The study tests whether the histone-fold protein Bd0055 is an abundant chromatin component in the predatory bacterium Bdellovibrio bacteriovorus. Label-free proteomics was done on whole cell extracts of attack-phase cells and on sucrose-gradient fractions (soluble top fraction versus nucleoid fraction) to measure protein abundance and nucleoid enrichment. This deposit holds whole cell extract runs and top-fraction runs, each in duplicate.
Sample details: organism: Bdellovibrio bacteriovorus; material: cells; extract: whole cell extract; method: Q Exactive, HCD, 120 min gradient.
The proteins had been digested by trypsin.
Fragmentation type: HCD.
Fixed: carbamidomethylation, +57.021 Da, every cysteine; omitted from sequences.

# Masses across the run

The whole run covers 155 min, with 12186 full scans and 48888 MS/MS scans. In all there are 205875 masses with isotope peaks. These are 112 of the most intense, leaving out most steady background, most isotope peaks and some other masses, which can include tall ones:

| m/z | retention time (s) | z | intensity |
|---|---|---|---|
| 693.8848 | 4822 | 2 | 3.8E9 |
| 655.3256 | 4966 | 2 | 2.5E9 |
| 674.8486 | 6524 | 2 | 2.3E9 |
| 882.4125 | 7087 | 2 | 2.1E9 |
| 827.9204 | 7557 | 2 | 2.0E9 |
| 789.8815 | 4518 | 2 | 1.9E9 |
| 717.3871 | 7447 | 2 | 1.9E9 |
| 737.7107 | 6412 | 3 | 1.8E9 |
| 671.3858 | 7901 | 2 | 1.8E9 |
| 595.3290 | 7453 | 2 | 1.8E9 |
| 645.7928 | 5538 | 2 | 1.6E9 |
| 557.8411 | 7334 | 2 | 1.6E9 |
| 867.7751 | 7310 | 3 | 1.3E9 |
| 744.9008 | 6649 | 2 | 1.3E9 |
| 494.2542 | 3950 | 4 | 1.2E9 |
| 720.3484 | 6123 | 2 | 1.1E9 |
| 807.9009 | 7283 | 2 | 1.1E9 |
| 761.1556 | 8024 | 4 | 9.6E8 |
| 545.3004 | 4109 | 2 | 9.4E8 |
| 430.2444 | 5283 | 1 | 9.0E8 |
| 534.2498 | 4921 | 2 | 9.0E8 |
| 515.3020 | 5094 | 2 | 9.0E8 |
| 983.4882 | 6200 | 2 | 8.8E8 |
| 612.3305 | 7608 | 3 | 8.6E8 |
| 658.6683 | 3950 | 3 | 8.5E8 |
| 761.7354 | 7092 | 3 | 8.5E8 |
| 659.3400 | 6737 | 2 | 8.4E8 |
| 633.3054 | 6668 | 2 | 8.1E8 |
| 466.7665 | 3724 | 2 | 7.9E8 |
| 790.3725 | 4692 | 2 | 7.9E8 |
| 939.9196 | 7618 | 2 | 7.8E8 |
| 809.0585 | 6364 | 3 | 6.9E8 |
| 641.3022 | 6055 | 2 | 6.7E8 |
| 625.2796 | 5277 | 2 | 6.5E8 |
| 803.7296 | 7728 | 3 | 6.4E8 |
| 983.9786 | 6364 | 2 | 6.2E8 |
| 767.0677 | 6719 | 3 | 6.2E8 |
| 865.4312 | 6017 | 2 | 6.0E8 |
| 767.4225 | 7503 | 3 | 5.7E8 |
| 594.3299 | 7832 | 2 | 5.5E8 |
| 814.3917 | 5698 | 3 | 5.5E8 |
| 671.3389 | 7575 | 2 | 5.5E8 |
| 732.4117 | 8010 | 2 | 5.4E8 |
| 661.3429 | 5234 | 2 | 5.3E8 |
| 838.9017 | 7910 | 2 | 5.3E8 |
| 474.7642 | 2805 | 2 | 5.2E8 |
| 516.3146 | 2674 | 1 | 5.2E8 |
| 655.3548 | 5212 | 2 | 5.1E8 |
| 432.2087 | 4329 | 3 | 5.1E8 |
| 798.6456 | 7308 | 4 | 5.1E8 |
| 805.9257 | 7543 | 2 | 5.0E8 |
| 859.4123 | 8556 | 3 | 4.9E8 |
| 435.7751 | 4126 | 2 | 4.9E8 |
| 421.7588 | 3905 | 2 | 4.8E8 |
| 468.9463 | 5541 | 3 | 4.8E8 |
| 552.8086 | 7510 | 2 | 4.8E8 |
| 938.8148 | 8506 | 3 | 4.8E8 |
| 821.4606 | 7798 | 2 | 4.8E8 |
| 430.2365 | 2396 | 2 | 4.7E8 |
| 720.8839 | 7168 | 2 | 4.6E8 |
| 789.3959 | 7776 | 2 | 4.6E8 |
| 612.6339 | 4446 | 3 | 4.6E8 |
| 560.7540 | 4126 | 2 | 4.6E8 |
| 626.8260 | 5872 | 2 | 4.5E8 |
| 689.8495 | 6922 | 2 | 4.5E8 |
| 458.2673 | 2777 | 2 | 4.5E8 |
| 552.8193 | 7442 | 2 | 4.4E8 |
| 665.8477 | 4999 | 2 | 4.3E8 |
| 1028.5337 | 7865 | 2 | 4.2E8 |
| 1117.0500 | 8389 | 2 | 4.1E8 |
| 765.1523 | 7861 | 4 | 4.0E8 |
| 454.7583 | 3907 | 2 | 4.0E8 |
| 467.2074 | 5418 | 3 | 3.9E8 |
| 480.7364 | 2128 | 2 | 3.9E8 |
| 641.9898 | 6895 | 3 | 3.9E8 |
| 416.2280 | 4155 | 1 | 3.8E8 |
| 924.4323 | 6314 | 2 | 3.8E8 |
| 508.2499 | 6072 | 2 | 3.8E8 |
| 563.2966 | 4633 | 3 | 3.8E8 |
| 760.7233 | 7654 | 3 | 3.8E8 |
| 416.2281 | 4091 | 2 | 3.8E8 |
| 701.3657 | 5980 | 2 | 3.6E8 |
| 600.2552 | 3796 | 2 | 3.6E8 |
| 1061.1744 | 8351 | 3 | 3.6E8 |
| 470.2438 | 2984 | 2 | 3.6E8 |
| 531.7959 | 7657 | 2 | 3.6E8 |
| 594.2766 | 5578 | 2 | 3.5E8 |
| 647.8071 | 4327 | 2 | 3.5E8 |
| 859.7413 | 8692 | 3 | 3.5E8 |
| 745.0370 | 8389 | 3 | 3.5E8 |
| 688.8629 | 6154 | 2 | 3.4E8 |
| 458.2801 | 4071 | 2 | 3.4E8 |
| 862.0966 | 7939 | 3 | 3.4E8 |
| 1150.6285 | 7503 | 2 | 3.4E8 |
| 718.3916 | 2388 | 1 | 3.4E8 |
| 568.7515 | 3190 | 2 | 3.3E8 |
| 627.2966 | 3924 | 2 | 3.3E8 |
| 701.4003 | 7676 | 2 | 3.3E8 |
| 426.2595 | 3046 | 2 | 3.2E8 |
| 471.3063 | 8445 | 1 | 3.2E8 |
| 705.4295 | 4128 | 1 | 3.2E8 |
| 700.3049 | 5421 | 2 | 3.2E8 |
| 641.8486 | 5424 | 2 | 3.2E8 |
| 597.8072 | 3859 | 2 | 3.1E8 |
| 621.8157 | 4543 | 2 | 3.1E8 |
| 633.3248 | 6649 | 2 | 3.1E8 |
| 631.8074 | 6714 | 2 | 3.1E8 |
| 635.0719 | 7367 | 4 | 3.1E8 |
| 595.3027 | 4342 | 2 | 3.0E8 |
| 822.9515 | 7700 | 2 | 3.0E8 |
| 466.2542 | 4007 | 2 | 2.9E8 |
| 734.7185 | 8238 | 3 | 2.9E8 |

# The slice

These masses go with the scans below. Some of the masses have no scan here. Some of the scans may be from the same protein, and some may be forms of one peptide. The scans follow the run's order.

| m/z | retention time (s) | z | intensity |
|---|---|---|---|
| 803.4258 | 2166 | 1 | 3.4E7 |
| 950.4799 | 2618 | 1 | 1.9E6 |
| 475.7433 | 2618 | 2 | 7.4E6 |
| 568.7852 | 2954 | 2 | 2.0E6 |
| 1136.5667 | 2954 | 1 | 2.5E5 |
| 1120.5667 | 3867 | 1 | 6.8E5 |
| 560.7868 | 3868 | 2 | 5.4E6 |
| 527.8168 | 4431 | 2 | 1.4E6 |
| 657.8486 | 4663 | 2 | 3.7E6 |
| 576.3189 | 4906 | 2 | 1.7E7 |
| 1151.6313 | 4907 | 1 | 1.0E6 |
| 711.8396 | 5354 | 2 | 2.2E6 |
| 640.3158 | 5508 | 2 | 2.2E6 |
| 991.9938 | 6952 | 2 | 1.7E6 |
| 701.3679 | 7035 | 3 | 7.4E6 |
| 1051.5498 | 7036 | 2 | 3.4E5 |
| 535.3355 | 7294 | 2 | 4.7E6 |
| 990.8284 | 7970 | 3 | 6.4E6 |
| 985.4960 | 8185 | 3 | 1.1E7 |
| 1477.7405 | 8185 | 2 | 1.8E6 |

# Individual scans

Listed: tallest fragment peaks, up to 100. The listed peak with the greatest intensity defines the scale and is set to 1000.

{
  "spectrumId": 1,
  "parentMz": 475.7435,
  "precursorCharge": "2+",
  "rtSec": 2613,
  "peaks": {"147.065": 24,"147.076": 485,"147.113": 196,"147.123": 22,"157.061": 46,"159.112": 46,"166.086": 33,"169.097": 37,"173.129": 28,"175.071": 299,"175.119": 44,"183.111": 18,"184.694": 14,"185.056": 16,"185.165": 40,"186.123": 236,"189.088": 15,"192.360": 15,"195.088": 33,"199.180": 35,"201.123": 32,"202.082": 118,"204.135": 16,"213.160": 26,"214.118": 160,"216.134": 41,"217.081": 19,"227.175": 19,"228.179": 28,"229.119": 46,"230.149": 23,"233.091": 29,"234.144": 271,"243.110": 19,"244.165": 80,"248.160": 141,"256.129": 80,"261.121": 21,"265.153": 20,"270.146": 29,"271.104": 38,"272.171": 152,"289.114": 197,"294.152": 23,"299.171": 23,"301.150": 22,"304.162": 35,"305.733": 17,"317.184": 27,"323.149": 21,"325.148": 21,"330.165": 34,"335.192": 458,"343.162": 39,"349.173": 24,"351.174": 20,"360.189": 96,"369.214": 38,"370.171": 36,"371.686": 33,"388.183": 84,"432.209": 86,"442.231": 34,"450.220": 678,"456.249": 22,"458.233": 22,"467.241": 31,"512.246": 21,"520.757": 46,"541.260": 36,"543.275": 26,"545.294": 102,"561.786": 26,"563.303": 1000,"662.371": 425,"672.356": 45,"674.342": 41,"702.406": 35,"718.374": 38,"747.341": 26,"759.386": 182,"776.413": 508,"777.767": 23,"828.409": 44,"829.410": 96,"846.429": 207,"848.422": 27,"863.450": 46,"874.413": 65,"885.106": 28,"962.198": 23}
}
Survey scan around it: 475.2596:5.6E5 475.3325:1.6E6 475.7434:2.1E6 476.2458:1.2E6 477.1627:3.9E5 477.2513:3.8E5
Matches:
#1 SSNVLDTSK 99%
Fragment assignments:
mz,ion
563.303,y_5
450.220,y_4
776.413,y_7
147.076,a_2
335.192,y_3
662.371,y_6
175.071,b_2
234.144,y_2
186.123,int. NV-CO
289.114,b_3
147.113,y_1
759.386,y_7-NH3
214.118,int. NV
202.082,int. SN
545.294,y_5-H2O
360.189,a_4
432.209,y_4-H2O
388.183,b_4
229.119,int. LD
157.061,b_2-H2O
863.450,y_8
216.134,y_2-H2O
185.165,int. VL-CO
271.104,b_3-H2O
370.171,b_4-H2O
442.231,int. NVLD
330.165,int. LDT
201.123,int. LD-CO
317.184,y_3-H2O
213.160,int. VL
301.150,int. SNV
261.121,a_3
217.081,int. DT
189.088,int. TS

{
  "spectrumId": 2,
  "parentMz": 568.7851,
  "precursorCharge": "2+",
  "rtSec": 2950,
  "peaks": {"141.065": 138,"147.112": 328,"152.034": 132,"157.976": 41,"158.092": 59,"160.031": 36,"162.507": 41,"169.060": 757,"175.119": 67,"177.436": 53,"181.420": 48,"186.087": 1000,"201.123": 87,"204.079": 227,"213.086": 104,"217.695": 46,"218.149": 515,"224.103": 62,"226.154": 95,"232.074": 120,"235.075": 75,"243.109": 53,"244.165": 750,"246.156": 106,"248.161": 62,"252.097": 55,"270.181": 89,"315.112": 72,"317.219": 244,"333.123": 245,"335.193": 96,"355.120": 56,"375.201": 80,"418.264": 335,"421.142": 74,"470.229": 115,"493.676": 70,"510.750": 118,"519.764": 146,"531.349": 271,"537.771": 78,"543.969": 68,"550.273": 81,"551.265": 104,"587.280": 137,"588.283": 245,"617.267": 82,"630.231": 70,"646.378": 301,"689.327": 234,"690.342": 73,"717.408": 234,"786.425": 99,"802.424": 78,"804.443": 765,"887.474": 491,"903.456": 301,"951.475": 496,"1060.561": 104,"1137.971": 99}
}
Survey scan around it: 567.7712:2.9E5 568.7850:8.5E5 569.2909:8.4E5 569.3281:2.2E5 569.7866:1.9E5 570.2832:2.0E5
Matches:
#1 GQM(+15.99)SADLTVAK 99%
Fragment assignments:
mz,ion
186.087,b_2
804.443,y_8
169.060,b_2-NH3
218.149,y_2
951.475,y_9
418.264,y_4
147.112,y_1
646.378,y_6
531.349,y_5
333.123,b_3
317.219,y_3
717.408,y_7
786.425,y_8-H2O
201.123,y_2-NH3
235.075,int. M(+15.99)S
315.112,b_3-H2O
158.092,a_2

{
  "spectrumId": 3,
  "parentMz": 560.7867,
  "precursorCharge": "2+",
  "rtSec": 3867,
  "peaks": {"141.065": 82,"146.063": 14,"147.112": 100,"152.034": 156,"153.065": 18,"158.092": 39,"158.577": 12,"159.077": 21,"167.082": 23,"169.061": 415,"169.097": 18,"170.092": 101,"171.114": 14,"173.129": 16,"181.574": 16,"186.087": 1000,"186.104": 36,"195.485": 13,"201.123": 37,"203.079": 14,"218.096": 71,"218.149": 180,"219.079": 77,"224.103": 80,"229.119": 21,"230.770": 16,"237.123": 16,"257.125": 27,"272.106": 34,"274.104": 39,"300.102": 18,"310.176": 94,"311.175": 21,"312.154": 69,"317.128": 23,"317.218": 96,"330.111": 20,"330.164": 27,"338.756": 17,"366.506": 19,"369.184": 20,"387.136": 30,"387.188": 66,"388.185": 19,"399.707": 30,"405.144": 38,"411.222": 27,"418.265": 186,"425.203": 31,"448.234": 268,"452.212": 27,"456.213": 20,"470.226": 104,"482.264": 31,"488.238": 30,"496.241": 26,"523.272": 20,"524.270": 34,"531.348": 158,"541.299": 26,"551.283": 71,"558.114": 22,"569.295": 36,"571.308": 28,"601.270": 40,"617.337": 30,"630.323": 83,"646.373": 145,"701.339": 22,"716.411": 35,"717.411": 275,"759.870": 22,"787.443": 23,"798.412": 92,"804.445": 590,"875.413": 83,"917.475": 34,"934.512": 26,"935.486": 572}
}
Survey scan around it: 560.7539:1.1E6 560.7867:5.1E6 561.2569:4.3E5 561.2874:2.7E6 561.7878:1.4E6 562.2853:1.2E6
Relative to scan 2, the neutral mass is about 16.00 Da lighter. Recurring here: scan 2's y_1, y_2, y_3, y_4, y_5, y_6, y_7 and y_8. Moved by the same mass: that scan's b_3 to 317.128, y_9 to 935.486.
Matches:
#1 GQMSADLTVAK 99%
Fragment assignments:
mz,ion
186.087,b_2
804.445,y_8
935.486,y_9
169.061,b_2-NH3
717.411,y_7
418.265,y_4
218.149,y_2
531.348,y_5
646.373,y_6
147.112,y_1
317.218,y_3
141.065,int. SA-H2O
219.079,int. MS
312.154,int. DLT-H2O
387.188,int. SADL
274.104,int. SAD
158.092,a_2
405.144,int. MSAD
201.123,y_2-NH3
917.475,y_9-H2O
387.136,b_4-NH3
330.164,int. DLT
317.128,b_3
229.119,int. DL
159.077,int. SA
523.272,y_10-H2O^2
300.102,b_3-NH3
171.114,int. VA

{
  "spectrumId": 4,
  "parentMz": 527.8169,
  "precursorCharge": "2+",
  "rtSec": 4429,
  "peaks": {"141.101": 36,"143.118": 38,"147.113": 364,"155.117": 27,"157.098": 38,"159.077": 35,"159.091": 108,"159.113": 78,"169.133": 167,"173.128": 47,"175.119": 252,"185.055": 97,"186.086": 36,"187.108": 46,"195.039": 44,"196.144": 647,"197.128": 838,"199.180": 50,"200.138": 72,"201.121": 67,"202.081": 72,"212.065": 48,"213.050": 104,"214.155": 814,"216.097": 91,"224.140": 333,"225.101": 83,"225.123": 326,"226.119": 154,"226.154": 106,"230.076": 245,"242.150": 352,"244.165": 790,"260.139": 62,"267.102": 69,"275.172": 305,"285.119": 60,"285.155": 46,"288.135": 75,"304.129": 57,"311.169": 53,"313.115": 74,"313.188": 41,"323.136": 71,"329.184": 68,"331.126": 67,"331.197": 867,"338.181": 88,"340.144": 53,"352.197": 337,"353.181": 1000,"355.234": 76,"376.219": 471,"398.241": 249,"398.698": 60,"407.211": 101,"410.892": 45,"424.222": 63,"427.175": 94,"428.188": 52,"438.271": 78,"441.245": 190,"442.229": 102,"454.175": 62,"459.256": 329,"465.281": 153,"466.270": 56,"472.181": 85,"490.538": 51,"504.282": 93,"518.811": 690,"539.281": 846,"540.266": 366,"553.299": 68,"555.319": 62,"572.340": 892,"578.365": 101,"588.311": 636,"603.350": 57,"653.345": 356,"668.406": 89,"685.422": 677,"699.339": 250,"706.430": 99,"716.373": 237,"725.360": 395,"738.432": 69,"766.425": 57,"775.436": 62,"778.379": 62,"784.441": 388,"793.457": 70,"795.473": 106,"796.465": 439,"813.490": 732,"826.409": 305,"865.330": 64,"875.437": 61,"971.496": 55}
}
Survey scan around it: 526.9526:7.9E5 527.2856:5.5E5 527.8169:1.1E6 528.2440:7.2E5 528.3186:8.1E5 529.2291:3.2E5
Matches:
#1 QIQILQSPK 99%
Fragment assignments:
mz,ion
353.181,b_3-NH3
572.340,y_5
331.197,y_3
214.155,a_2
244.165,y_2
813.490,y_7
518.811,p-H2O^2
685.422,y_6
147.113,y_1
242.150,b_2
352.197,b_3-H2O
224.140,b_2-H2O
459.256,y_4
225.123,b_2-NH3
398.241,y_7-H2O^2
441.245,y_4-H2O
465.281,b_4-H2O
795.473,y_7-H2O
226.154,y_2-H2O
442.229,y_4-NH3
578.365,b_5-H2O
706.430,b_6-H2O
216.097,int. QS
355.234,int. IQI
793.457,b_7-H2O
329.184,int. LQS
466.270,b_4-NH3
311.169,int. LQS-H2O
313.188,y_3-H2O
Further peaks fit a co-eluting peptide: DNTWYTGAK, 2+, precursor 528.24. Ions: b_2 230.076, y_3 275.172, b_3 331.126, y_4 376.219, y_5 539.281, y_6 725.360, y_7 826.409

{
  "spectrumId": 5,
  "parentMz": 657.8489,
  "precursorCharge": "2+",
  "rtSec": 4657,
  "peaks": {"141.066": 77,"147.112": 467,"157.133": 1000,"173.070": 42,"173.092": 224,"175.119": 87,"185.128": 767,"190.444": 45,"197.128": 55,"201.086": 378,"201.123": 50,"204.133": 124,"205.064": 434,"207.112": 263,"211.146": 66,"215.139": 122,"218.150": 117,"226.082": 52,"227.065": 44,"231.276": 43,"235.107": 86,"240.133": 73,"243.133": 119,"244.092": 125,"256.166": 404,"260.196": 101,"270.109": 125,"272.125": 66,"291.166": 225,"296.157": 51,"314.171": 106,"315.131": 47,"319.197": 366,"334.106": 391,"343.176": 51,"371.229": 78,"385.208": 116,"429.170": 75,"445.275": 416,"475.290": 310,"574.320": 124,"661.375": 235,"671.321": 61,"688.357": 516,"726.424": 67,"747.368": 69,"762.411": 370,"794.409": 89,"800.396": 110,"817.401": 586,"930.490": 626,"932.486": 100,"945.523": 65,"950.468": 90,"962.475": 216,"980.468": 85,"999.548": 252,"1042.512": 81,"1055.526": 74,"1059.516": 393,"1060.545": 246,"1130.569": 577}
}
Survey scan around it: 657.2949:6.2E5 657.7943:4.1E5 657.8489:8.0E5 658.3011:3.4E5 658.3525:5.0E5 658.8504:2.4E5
Matches:
#1 ALAELENEGQIK 99%
Fragment assignments:
mz,ion
157.133,a_2
185.128,b_2
930.490,y_8
817.401,y_7
1130.569,y_10
688.357,y_6
147.112,y_1
445.275,y_4
256.166,b_3
1059.516,y_9
201.086,int. AE
173.092,int. AE-CO
244.092,int. EN
574.320,y_5
215.139,int. EL-CO
243.133,int. EL
385.208,b_4
314.171,int. LAE
260.196,y_2
1042.512,y_9-NH3
371.229,y_3-NH3
429.170,int. NEGQ
226.082,int. EN-H2O
315.131,int. EGQ

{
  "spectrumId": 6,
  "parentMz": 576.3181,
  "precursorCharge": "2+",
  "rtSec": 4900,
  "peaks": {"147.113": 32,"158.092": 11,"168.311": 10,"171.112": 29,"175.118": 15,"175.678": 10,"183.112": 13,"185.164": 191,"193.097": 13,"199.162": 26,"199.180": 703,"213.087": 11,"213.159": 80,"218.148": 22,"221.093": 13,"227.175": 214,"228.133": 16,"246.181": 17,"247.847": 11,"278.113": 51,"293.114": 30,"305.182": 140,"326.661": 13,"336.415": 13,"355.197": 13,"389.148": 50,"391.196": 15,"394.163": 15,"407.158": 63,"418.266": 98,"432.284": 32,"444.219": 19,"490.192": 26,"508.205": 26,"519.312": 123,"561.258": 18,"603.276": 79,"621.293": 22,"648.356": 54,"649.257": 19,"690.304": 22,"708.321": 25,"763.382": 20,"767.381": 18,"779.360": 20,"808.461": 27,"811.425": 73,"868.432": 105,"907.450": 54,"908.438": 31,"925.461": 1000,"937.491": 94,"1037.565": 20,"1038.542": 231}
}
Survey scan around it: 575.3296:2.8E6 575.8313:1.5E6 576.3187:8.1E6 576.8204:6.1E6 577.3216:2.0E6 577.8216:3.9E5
Matches:
#1 ILGGYETLSAK 99%
Fragment assignments:
mz,ion
925.461,y_9
199.180,a_2
1038.542,y_10
227.175,b_2
305.182,y_3
519.312,y_5
868.432,y_8
418.266,y_4
811.425,y_7
407.158,int. GGYE
648.356,y_6
907.450,y_9-H2O
278.113,int. GGY
147.113,y_1
908.438,y_9-NH3
293.114,int. YE
171.112,int. LG
218.148,y_2
228.133,int. LGG
394.163,int. YET
391.196,int. LGGY
193.097,int. GY-CO
221.093,int. GY

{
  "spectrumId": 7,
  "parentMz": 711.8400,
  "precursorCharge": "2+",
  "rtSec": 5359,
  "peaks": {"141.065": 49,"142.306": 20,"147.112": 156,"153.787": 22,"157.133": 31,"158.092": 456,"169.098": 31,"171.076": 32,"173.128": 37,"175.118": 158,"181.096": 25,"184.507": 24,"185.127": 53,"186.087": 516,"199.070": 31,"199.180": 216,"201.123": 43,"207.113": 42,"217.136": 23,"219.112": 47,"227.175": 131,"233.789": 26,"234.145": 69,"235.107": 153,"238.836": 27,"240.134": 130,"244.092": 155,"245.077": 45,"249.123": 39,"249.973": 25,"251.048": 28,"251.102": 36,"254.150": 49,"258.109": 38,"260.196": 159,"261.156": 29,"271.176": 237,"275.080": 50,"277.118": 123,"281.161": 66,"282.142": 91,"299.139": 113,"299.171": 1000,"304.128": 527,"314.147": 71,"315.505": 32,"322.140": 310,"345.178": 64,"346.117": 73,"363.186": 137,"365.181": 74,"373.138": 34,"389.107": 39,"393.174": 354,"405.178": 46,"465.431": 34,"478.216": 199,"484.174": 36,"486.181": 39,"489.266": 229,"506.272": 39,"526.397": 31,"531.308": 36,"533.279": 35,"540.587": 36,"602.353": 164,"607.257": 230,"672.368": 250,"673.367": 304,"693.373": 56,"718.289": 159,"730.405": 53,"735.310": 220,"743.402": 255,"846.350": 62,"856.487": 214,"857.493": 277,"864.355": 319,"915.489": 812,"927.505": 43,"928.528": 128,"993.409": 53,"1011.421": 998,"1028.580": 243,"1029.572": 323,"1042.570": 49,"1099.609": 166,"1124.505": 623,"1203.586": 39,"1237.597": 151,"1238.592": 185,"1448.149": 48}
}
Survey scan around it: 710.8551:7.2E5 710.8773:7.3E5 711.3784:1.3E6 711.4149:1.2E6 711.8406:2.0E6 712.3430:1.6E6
Matches:
#1 NALLFEQEDESK 99%
Fragment assignments:
mz,ion
299.171,b_3
1011.421,y_8
1124.505,y_9
186.087,b_2
158.092,a_2
864.355,y_7
271.176,a_3
607.257,y_5
735.310,y_6
199.180,int. LL-CO
478.216,y_4
1238.592,y_10+i
718.289,y_6-NH3
147.112,y_1
1237.597,y_10
363.186,y_3
227.175,int. LL
277.118,int. FE
282.142,b_3-NH3
234.145,y_2
281.161,b_3-H2O
345.178,y_3-H2O
846.350,y_7-H2O
993.409,y_8-H2O
185.127,int. AL
405.178,int. FEQ
245.077,int. ED
249.123,int. FE-CO
258.109,int. EQ
373.138,int. QED
157.133,int. AL-CO
261.156,int. LF

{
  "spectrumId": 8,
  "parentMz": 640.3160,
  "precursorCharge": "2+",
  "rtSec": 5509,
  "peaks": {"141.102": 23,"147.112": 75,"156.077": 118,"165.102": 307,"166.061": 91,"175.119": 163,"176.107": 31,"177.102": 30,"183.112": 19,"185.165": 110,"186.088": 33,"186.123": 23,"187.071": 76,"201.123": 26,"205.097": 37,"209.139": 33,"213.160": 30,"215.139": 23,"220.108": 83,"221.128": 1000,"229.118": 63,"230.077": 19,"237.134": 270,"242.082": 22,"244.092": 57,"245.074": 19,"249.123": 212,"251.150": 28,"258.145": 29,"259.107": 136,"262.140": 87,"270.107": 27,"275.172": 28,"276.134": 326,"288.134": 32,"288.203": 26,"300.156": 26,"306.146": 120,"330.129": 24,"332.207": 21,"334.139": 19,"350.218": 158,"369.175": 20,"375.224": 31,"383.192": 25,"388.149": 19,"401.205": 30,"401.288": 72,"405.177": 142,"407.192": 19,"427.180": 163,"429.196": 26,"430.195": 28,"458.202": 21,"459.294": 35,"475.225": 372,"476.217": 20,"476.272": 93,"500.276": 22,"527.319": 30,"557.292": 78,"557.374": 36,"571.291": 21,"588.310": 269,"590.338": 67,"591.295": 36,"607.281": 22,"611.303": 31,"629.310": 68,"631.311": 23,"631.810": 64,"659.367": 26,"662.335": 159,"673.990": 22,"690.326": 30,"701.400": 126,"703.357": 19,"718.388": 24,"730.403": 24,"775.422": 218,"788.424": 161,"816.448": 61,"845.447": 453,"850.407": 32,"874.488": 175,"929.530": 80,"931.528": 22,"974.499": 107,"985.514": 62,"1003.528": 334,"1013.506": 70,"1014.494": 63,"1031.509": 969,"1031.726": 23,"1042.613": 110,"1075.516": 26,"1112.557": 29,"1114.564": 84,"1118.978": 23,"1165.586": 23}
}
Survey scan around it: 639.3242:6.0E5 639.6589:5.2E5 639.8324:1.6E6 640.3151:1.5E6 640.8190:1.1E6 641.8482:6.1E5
Matches:
#1 TFGEGSLLGQDR 99%
Fragment assignments:
mz,ion
221.128,a_2
1031.509,y_10
845.447,y_8
475.225,y_4
588.310,y_5
249.123,b_2
175.119,y_1
788.424,y_7
701.400,y_6
306.146,b_3
974.499,y_9
187.071,int. GE
1013.506,y_10-H2O
631.810,p-NH3^2
1014.494,y_10-NH3
244.092,int. QD
205.097,int. FG
186.088,int. GQ
288.134,b_3-H2O
177.102,int. FG-CO
258.145,int. GSL
201.123,int. SL
631.311,p-H2O^2
458.202,y_4-NH3
571.291,y_5-NH3
183.112,int. SL-H2O
334.139,int. FGE
Further peaks fit a co-eluting peptide: FQEVIADTIDK, 2+, precursor 639.83. Ions: y_1 147.112, y_2 262.140, b_2 276.134, y_3 375.224, b_3 405.177, y_4 476.272, y_5 591.295, y_6 662.335, y_7 775.422, y_8 874.488, y_9 1003.528

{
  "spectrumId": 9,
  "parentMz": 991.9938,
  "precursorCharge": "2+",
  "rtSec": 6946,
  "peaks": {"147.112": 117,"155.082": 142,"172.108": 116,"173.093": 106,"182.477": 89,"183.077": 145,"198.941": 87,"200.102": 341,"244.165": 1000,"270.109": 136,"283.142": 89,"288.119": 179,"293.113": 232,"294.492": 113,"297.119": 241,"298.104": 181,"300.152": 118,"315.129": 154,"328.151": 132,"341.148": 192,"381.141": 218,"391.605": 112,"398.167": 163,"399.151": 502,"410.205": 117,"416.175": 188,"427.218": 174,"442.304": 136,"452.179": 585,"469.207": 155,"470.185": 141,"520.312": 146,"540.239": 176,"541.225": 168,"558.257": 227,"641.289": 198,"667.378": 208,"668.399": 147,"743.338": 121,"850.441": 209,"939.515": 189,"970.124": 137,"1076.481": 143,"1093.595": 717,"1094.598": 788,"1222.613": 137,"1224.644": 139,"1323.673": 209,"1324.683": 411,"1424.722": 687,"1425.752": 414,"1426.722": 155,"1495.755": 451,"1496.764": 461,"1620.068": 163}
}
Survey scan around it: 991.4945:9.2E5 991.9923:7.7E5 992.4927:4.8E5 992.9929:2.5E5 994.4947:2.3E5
Matches:
#1 QADTAATTEPTEVFYLPK via the M+1 peak 99%
Fragment assignments:
mz,ion
244.165,y_2
1094.598,y_9+i
1093.595,y_9
1424.722,y_12
399.151,b_4-NH3
1496.764,y_13+i
1495.755,y_13
1324.683,y_11+i
200.102,b_2
297.119,b_3-H2O
558.257,b_6
1323.673,y_11
667.378,y_5
641.289,b_7-H2O
416.175,b_4
298.104,b_3-NH3
288.119,int. ADT
540.239,b_6-H2O
427.218,int. PTEV
541.225,b_6-NH3
398.167,b_4-H2O
469.207,b_5-H2O
315.129,b_3
520.312,y_4
183.077,b_2-NH3
155.082,int. TA-H2O
470.185,b_5-NH3
1222.613,y_10
270.109,int. ADT-H2O
328.151,int. TEP
147.112,y_1
410.205,int. VFY
172.108,a_2
173.093,int. TA

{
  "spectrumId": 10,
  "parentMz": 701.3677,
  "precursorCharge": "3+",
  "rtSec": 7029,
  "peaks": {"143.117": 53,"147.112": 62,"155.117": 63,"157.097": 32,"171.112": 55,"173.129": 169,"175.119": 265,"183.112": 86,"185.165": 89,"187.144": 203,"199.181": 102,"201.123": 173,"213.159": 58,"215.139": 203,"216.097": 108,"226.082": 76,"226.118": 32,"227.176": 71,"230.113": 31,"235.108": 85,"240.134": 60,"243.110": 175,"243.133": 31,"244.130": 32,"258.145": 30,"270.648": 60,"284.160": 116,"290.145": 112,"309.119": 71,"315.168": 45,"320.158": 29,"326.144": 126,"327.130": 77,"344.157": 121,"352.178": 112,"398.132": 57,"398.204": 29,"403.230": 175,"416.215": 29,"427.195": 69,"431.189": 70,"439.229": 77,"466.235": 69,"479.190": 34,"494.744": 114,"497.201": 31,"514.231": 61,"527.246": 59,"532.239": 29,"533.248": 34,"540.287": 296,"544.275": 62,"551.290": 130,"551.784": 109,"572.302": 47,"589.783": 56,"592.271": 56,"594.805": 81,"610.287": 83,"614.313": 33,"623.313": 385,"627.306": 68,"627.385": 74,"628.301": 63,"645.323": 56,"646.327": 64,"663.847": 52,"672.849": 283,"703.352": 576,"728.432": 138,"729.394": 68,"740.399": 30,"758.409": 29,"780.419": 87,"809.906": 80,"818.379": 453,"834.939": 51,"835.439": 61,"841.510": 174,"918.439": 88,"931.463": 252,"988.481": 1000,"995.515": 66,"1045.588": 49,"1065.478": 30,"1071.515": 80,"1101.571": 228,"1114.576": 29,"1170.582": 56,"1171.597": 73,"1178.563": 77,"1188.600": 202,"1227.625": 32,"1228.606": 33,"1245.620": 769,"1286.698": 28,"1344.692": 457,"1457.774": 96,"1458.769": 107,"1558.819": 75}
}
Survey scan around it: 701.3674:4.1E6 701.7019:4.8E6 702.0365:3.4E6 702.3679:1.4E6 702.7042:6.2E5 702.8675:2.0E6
Matches:
#1 ISTNQTIVGSLGLDYHLDR 99%
Fragment assignments:
mz,ion
988.481,y_8
1245.620,y_11
703.352,y_5
1344.692,y_12
818.379,y_6
623.313,y_11^2
540.287,y_4
672.849,y_12^2
175.119,y_1
931.463,y_7
1101.571,y_9
187.144,int. TI-CO
215.139,int. TI
1188.600,y_10
243.110,int. NQ
403.230,y_3
201.123,b_2
173.129,a_2
551.290,y_9^2
326.144,int. TNQ-H2O
344.157,int. TNQ
284.160,b_3-H2O
494.744,y_8^2
352.178,y_5^2
290.145,y_2
216.097,int. TN
1458.769,y_13+i
1457.774,y_13
185.165,int. IV-CO
183.112,b_2-H2O
594.805,y_10^2
1558.819,y_14
431.189,int. STNQ
466.235,y_7^2
729.394,y_13^2
627.306,b_6-H2O
628.301,b_6-NH3
544.275,b_5
835.439,y_15-NH3^2
270.648,y_4^2
240.134,int. GSL-H2O
527.246,b_5-NH3
213.159,int. IV
1170.582,y_10-H2O
645.323,b_6
171.112,int. LG
143.117,int. LG-CO
663.847,y_12-H2O^2
834.939,y_15-H2O^2
315.168,int. GSLG
614.313,y_11-H2O^2
1228.606,y_11-NH3
157.097,int. VG
1227.625,y_11-H2O
244.130,int. VGS
226.118,int. VGS-H2O
230.113,int. QT
258.145,int. GSL
740.399,b_7-H2O
398.204,b_4-H2O
416.215,b_4
758.409,b_7

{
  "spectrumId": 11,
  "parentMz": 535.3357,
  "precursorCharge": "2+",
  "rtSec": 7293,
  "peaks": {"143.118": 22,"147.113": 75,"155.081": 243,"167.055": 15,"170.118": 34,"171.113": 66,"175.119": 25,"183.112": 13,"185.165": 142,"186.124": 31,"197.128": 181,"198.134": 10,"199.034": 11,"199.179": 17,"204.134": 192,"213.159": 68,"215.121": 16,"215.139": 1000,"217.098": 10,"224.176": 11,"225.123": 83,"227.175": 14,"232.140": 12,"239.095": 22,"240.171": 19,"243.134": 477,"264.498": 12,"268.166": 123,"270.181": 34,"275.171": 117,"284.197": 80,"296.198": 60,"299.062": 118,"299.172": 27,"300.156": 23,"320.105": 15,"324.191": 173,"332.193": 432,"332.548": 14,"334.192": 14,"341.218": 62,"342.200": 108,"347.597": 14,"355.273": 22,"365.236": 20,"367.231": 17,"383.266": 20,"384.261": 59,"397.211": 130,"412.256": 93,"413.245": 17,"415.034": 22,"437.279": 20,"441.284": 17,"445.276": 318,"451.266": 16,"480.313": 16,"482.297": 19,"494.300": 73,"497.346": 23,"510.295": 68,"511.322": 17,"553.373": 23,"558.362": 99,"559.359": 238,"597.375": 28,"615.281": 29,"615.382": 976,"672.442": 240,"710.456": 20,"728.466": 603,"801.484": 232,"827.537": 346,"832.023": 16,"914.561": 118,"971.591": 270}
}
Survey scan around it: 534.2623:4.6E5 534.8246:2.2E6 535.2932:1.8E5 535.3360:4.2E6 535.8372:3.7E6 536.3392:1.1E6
Matches:
#1 EIVLGLLGAGK 99%
Fragment assignments:
mz,ion
215.139,a_2
615.382,y_7
728.466,y_8
243.134,b_2
332.193,y_4
827.537,y_9
445.276,y_5
204.134,y_2
324.191,b_3-H2O
185.165,int. IV-CO
275.171,y_3
342.200,b_3
558.362,y_6
225.123,b_2-H2O
284.197,int. LGL
147.113,y_1
494.300,b_5-H2O
213.159,int. IV
171.113,int. LG
341.218,int. GLLG
270.181,int. VLG
186.124,y_2-H2O
299.172,int. LGAG
143.118,int. LG-CO
383.266,int. IVLG
437.279,b_4-H2O
199.179,int. LL-CO
227.175,int. LL

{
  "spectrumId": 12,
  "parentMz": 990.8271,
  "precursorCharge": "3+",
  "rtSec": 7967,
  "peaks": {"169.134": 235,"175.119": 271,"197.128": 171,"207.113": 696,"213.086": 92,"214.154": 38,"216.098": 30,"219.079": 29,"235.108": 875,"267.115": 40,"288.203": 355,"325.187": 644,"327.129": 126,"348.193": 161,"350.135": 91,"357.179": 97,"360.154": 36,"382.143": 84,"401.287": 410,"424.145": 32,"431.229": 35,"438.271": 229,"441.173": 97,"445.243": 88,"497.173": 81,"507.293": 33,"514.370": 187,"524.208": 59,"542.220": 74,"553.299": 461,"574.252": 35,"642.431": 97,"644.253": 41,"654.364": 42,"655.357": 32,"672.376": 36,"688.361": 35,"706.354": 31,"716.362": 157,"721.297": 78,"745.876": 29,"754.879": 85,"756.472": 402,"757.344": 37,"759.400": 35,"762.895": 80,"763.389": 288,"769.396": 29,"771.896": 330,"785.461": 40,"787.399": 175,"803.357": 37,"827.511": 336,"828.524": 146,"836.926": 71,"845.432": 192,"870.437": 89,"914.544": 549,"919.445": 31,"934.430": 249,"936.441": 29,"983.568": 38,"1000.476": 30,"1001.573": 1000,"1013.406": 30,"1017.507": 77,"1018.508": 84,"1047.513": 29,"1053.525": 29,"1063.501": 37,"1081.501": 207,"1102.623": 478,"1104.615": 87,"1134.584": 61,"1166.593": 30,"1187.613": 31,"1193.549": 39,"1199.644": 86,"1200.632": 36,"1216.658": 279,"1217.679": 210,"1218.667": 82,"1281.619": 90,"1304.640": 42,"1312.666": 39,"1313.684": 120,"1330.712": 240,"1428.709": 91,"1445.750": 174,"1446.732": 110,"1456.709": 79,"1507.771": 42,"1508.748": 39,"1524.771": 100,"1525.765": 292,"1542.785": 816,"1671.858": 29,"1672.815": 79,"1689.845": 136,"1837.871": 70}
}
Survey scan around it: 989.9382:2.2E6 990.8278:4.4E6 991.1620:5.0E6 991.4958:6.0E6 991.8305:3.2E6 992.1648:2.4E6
Matches:
#1 SFIPVQLDYAM(+15.99)FPDNNTSSANQIILR 70%
#2 SFIPVQLDYAM(+15.99)FPDNNTSSANQIIIR 25%
Leucine and isoleucine cannot be told apart here.
Fragment assignments (top candidate):
mz,ion
1001.573,y_9
235.108,b_2
1542.785,y_14
207.113,a_2
325.187,int. PVQ
914.544,y_8
1102.623,y_10
553.299,int. PVQLD
401.287,y_3
756.472,y_6
288.203,y_2
827.511,y_7
771.896,y_14^2
763.389,y_14-NH3^2
1216.658,y_11
175.119,y_1
1330.712,y_12
169.134,int. PV-CO
438.271,int. IPVQ
845.432,y_15^2
514.370,y_4
1445.750,y_13
197.128,int. PV
348.193,b_3
716.362,int. PVQLDY
1689.845,y_15
327.129,int. PDN
1313.684,y_12-NH3
1524.771,y_14-H2O
642.431,y_5
357.179,int. QLD
441.173,int. PDNN
213.086,int. PD
350.135,int. DYA
1281.619,b_11
445.243,b_4
1199.644,y_11-NH3
382.143,int. YAM(+15.99)
497.173,int. DYAM(+15.99)
762.895,y_14-H2O^2
1672.815,y_15-NH3
542.220,int. PDNNT
836.926,y_15-NH3^2
1134.584,b_10
654.364,b_6-H2O
785.461,b_7
983.568,y_9-H2O
672.376,b_6
360.154,int. FPD
216.098,int. NT
219.079,int. AM(+15.99)
1671.858,y_15-H2O

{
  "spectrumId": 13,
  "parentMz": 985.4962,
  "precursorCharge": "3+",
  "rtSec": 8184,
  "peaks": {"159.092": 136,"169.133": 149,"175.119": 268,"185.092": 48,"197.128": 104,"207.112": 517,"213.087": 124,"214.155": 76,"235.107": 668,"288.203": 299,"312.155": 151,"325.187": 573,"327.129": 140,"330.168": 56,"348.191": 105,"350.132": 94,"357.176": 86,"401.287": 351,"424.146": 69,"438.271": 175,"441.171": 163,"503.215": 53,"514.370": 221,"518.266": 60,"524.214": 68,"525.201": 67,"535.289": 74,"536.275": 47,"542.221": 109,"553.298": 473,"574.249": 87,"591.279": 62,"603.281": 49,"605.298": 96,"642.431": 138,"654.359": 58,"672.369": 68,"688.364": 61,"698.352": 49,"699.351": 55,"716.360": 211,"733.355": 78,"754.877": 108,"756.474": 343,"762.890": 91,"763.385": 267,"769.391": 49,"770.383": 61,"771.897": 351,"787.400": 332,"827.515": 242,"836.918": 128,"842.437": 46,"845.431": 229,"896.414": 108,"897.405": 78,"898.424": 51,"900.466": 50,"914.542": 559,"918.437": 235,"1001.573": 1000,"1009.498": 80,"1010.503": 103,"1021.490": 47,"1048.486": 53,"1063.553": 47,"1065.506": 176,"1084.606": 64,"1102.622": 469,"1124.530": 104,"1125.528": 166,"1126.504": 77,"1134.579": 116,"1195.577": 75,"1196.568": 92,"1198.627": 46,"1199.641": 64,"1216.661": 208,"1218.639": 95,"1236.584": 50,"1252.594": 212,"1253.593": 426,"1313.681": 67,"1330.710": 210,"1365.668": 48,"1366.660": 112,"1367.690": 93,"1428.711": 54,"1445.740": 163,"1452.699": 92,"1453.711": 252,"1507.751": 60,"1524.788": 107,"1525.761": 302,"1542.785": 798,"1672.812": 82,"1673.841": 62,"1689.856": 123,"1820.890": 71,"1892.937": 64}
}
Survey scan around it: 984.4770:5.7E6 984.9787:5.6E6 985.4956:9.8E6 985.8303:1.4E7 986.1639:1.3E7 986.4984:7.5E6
Matches:
#1 SFIPVQLDYAMFPDNNTSSANQIILR 70%
#2 SFIPVQLDYAMFPDNNTSSANQIIIR 25%
Leucine and isoleucine cannot be told apart here.
Fragment assignments (top candidate):
mz,ion
1001.573,y_9
1542.785,y_14
235.107,b_2
325.187,int. PVQ
914.542,y_8
207.112,a_2
553.298,int. PVQLD
1102.622,y_10
401.287,y_3
771.897,y_14^2
756.474,y_6
1525.761,y_14-NH3
288.203,y_2
175.119,y_1
763.385,y_14-NH3^2
827.515,y_7
845.431,y_15^2
514.370,y_4
716.360,int. PVQLDY
1330.710,y_12
1216.661,y_11
438.271,int. IPVQ
1445.740,y_13
441.171,int. PDNN
169.133,int. PV-CO
327.129,int. PDN
642.431,y_5
836.918,y_15-NH3^2
213.087,int. PD
1689.856,y_15
1134.579,b_10
542.221,int. PDNNT
1524.788,y_14-H2O
348.191,b_3
197.128,int. PV
350.132,int. DYA
762.890,y_14-H2O^2
357.176,int. QLD
1672.812,y_15-NH3
1820.890,y_16
672.369,b_6
1313.681,y_12-NH3
1084.606,y_10-H2O
1199.641,y_11-NH3
654.359,b_6-H2O
1428.711,y_13-NH3
185.092,int. PD-CO
1063.553,b_9

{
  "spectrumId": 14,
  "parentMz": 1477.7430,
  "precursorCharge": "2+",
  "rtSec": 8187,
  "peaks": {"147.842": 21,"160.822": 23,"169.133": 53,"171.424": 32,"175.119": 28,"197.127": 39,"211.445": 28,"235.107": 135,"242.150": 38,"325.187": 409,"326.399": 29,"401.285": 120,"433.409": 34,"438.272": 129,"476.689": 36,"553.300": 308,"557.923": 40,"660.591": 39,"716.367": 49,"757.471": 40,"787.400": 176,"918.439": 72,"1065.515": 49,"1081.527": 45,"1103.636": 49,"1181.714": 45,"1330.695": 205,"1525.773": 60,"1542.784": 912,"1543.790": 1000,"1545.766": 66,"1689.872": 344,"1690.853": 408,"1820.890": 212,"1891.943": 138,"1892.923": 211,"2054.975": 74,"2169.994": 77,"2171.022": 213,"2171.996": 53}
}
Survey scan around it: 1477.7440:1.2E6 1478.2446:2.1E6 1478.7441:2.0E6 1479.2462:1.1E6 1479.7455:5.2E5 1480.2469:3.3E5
Matches:
#1 SFIPVQLDYAMFPDNNTSSANQIILR 65%
#2 SFIPVQLDYAMFPDNNTSSANQIIIR 25%
Leucine and isoleucine cannot be told apart here.
Fragment assignments (top candidate):
mz,ion
1543.790,y_14+i
1542.784,y_14
325.187,int. PVQ
1689.872,y_15
553.300,int. PVQLD
1820.890,y_16
1330.695,y_12
1891.943,y_17
235.107,b_2
438.272,int. IPVQ
401.285,y_3
2169.994,y_19
2054.975,y_18
1525.773,y_14-NH3
175.119,y_1

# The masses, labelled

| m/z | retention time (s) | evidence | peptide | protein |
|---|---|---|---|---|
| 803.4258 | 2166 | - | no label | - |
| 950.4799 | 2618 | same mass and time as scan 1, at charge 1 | SSNVLDTSK | Uncharacterized protein (Q6MK77) |
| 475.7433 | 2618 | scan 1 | SSNVLDTSK | Uncharacterized protein (Q6MK77) |
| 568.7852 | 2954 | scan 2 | GQM(+15.99)SADLTVAK | Uncharacterized protein (Q6MK77) |
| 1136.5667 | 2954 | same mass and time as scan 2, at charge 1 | GQM(+15.99)SADLTVAK | Uncharacterized protein (Q6MK77) |
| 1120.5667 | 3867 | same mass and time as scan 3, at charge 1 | GQMSADLTVAK | Uncharacterized protein (Q6MK77) |
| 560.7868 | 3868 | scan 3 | GQMSADLTVAK | Uncharacterized protein (Q6MK77) |
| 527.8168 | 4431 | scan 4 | QIQILQSPK | Transcription regulator containing cAMP-binding domain (Q6MK23) |
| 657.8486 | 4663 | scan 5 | ALAELENEGQIK | Transcription regulator containing cAMP-binding domain (Q6MK23) |
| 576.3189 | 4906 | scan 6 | ILGGYETLSAK | Uncharacterized protein (Q6MK77) |
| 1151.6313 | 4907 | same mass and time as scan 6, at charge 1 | ILGGYETLSAK | Uncharacterized protein (Q6MK77) |
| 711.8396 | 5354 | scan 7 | NALLFEQEDESK | Transcription regulator containing cAMP-binding domain (Q6MK23) |
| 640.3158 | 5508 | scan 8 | TFGEGSLLGQDR | Transcription regulator containing cAMP-binding domain (Q6MK23) |
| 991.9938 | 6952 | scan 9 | QADTAATTEPTEVFYLPK via the M+1 peak | Transcription regulator containing cAMP-binding domain (Q6MK23) |
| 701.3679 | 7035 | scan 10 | ISTNQTIVGSLGLDYHLDR | Uncharacterized protein (Q6MK77) |
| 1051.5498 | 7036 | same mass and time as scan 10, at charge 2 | ISTNQTIVGSLGLDYHLDR | Uncharacterized protein (Q6MK77) |
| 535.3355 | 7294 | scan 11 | EIVLGLLGAGK | Transcription regulator containing cAMP-binding domain (Q6MK23) |
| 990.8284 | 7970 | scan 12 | SFIPVQLDYAM(+15.99)FPDNNTSSANQIILR (I or L uncertain) | Uncharacterized protein (Q6MK77) |
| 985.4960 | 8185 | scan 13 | SFIPVQLDYAMFPDNNTSSANQIILR (I or L uncertain) | Uncharacterized protein (Q6MK77) |
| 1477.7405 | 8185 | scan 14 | SFIPVQLDYAMFPDNNTSSANQIILR (I or L uncertain) | Uncharacterized protein (Q6MK77) |

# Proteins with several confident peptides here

- Scans 1, 2, 3, 6, 10, 12, 13 and 14: 5 peptides of Uncharacterized protein (Bd2533, Q6MK77). These scans cover residues 137-147, 217-227, 280-307 and 309-334 of its 341 residues.
- Scans 4, 5, 7, 8, 9 and 11: 6 peptides of Transcription regulator containing cAMP-binding domain (Bd2591, Q6MK23). These scans cover residues 35-46, 67-107, 190-201 and 206-214 of its 214 residues.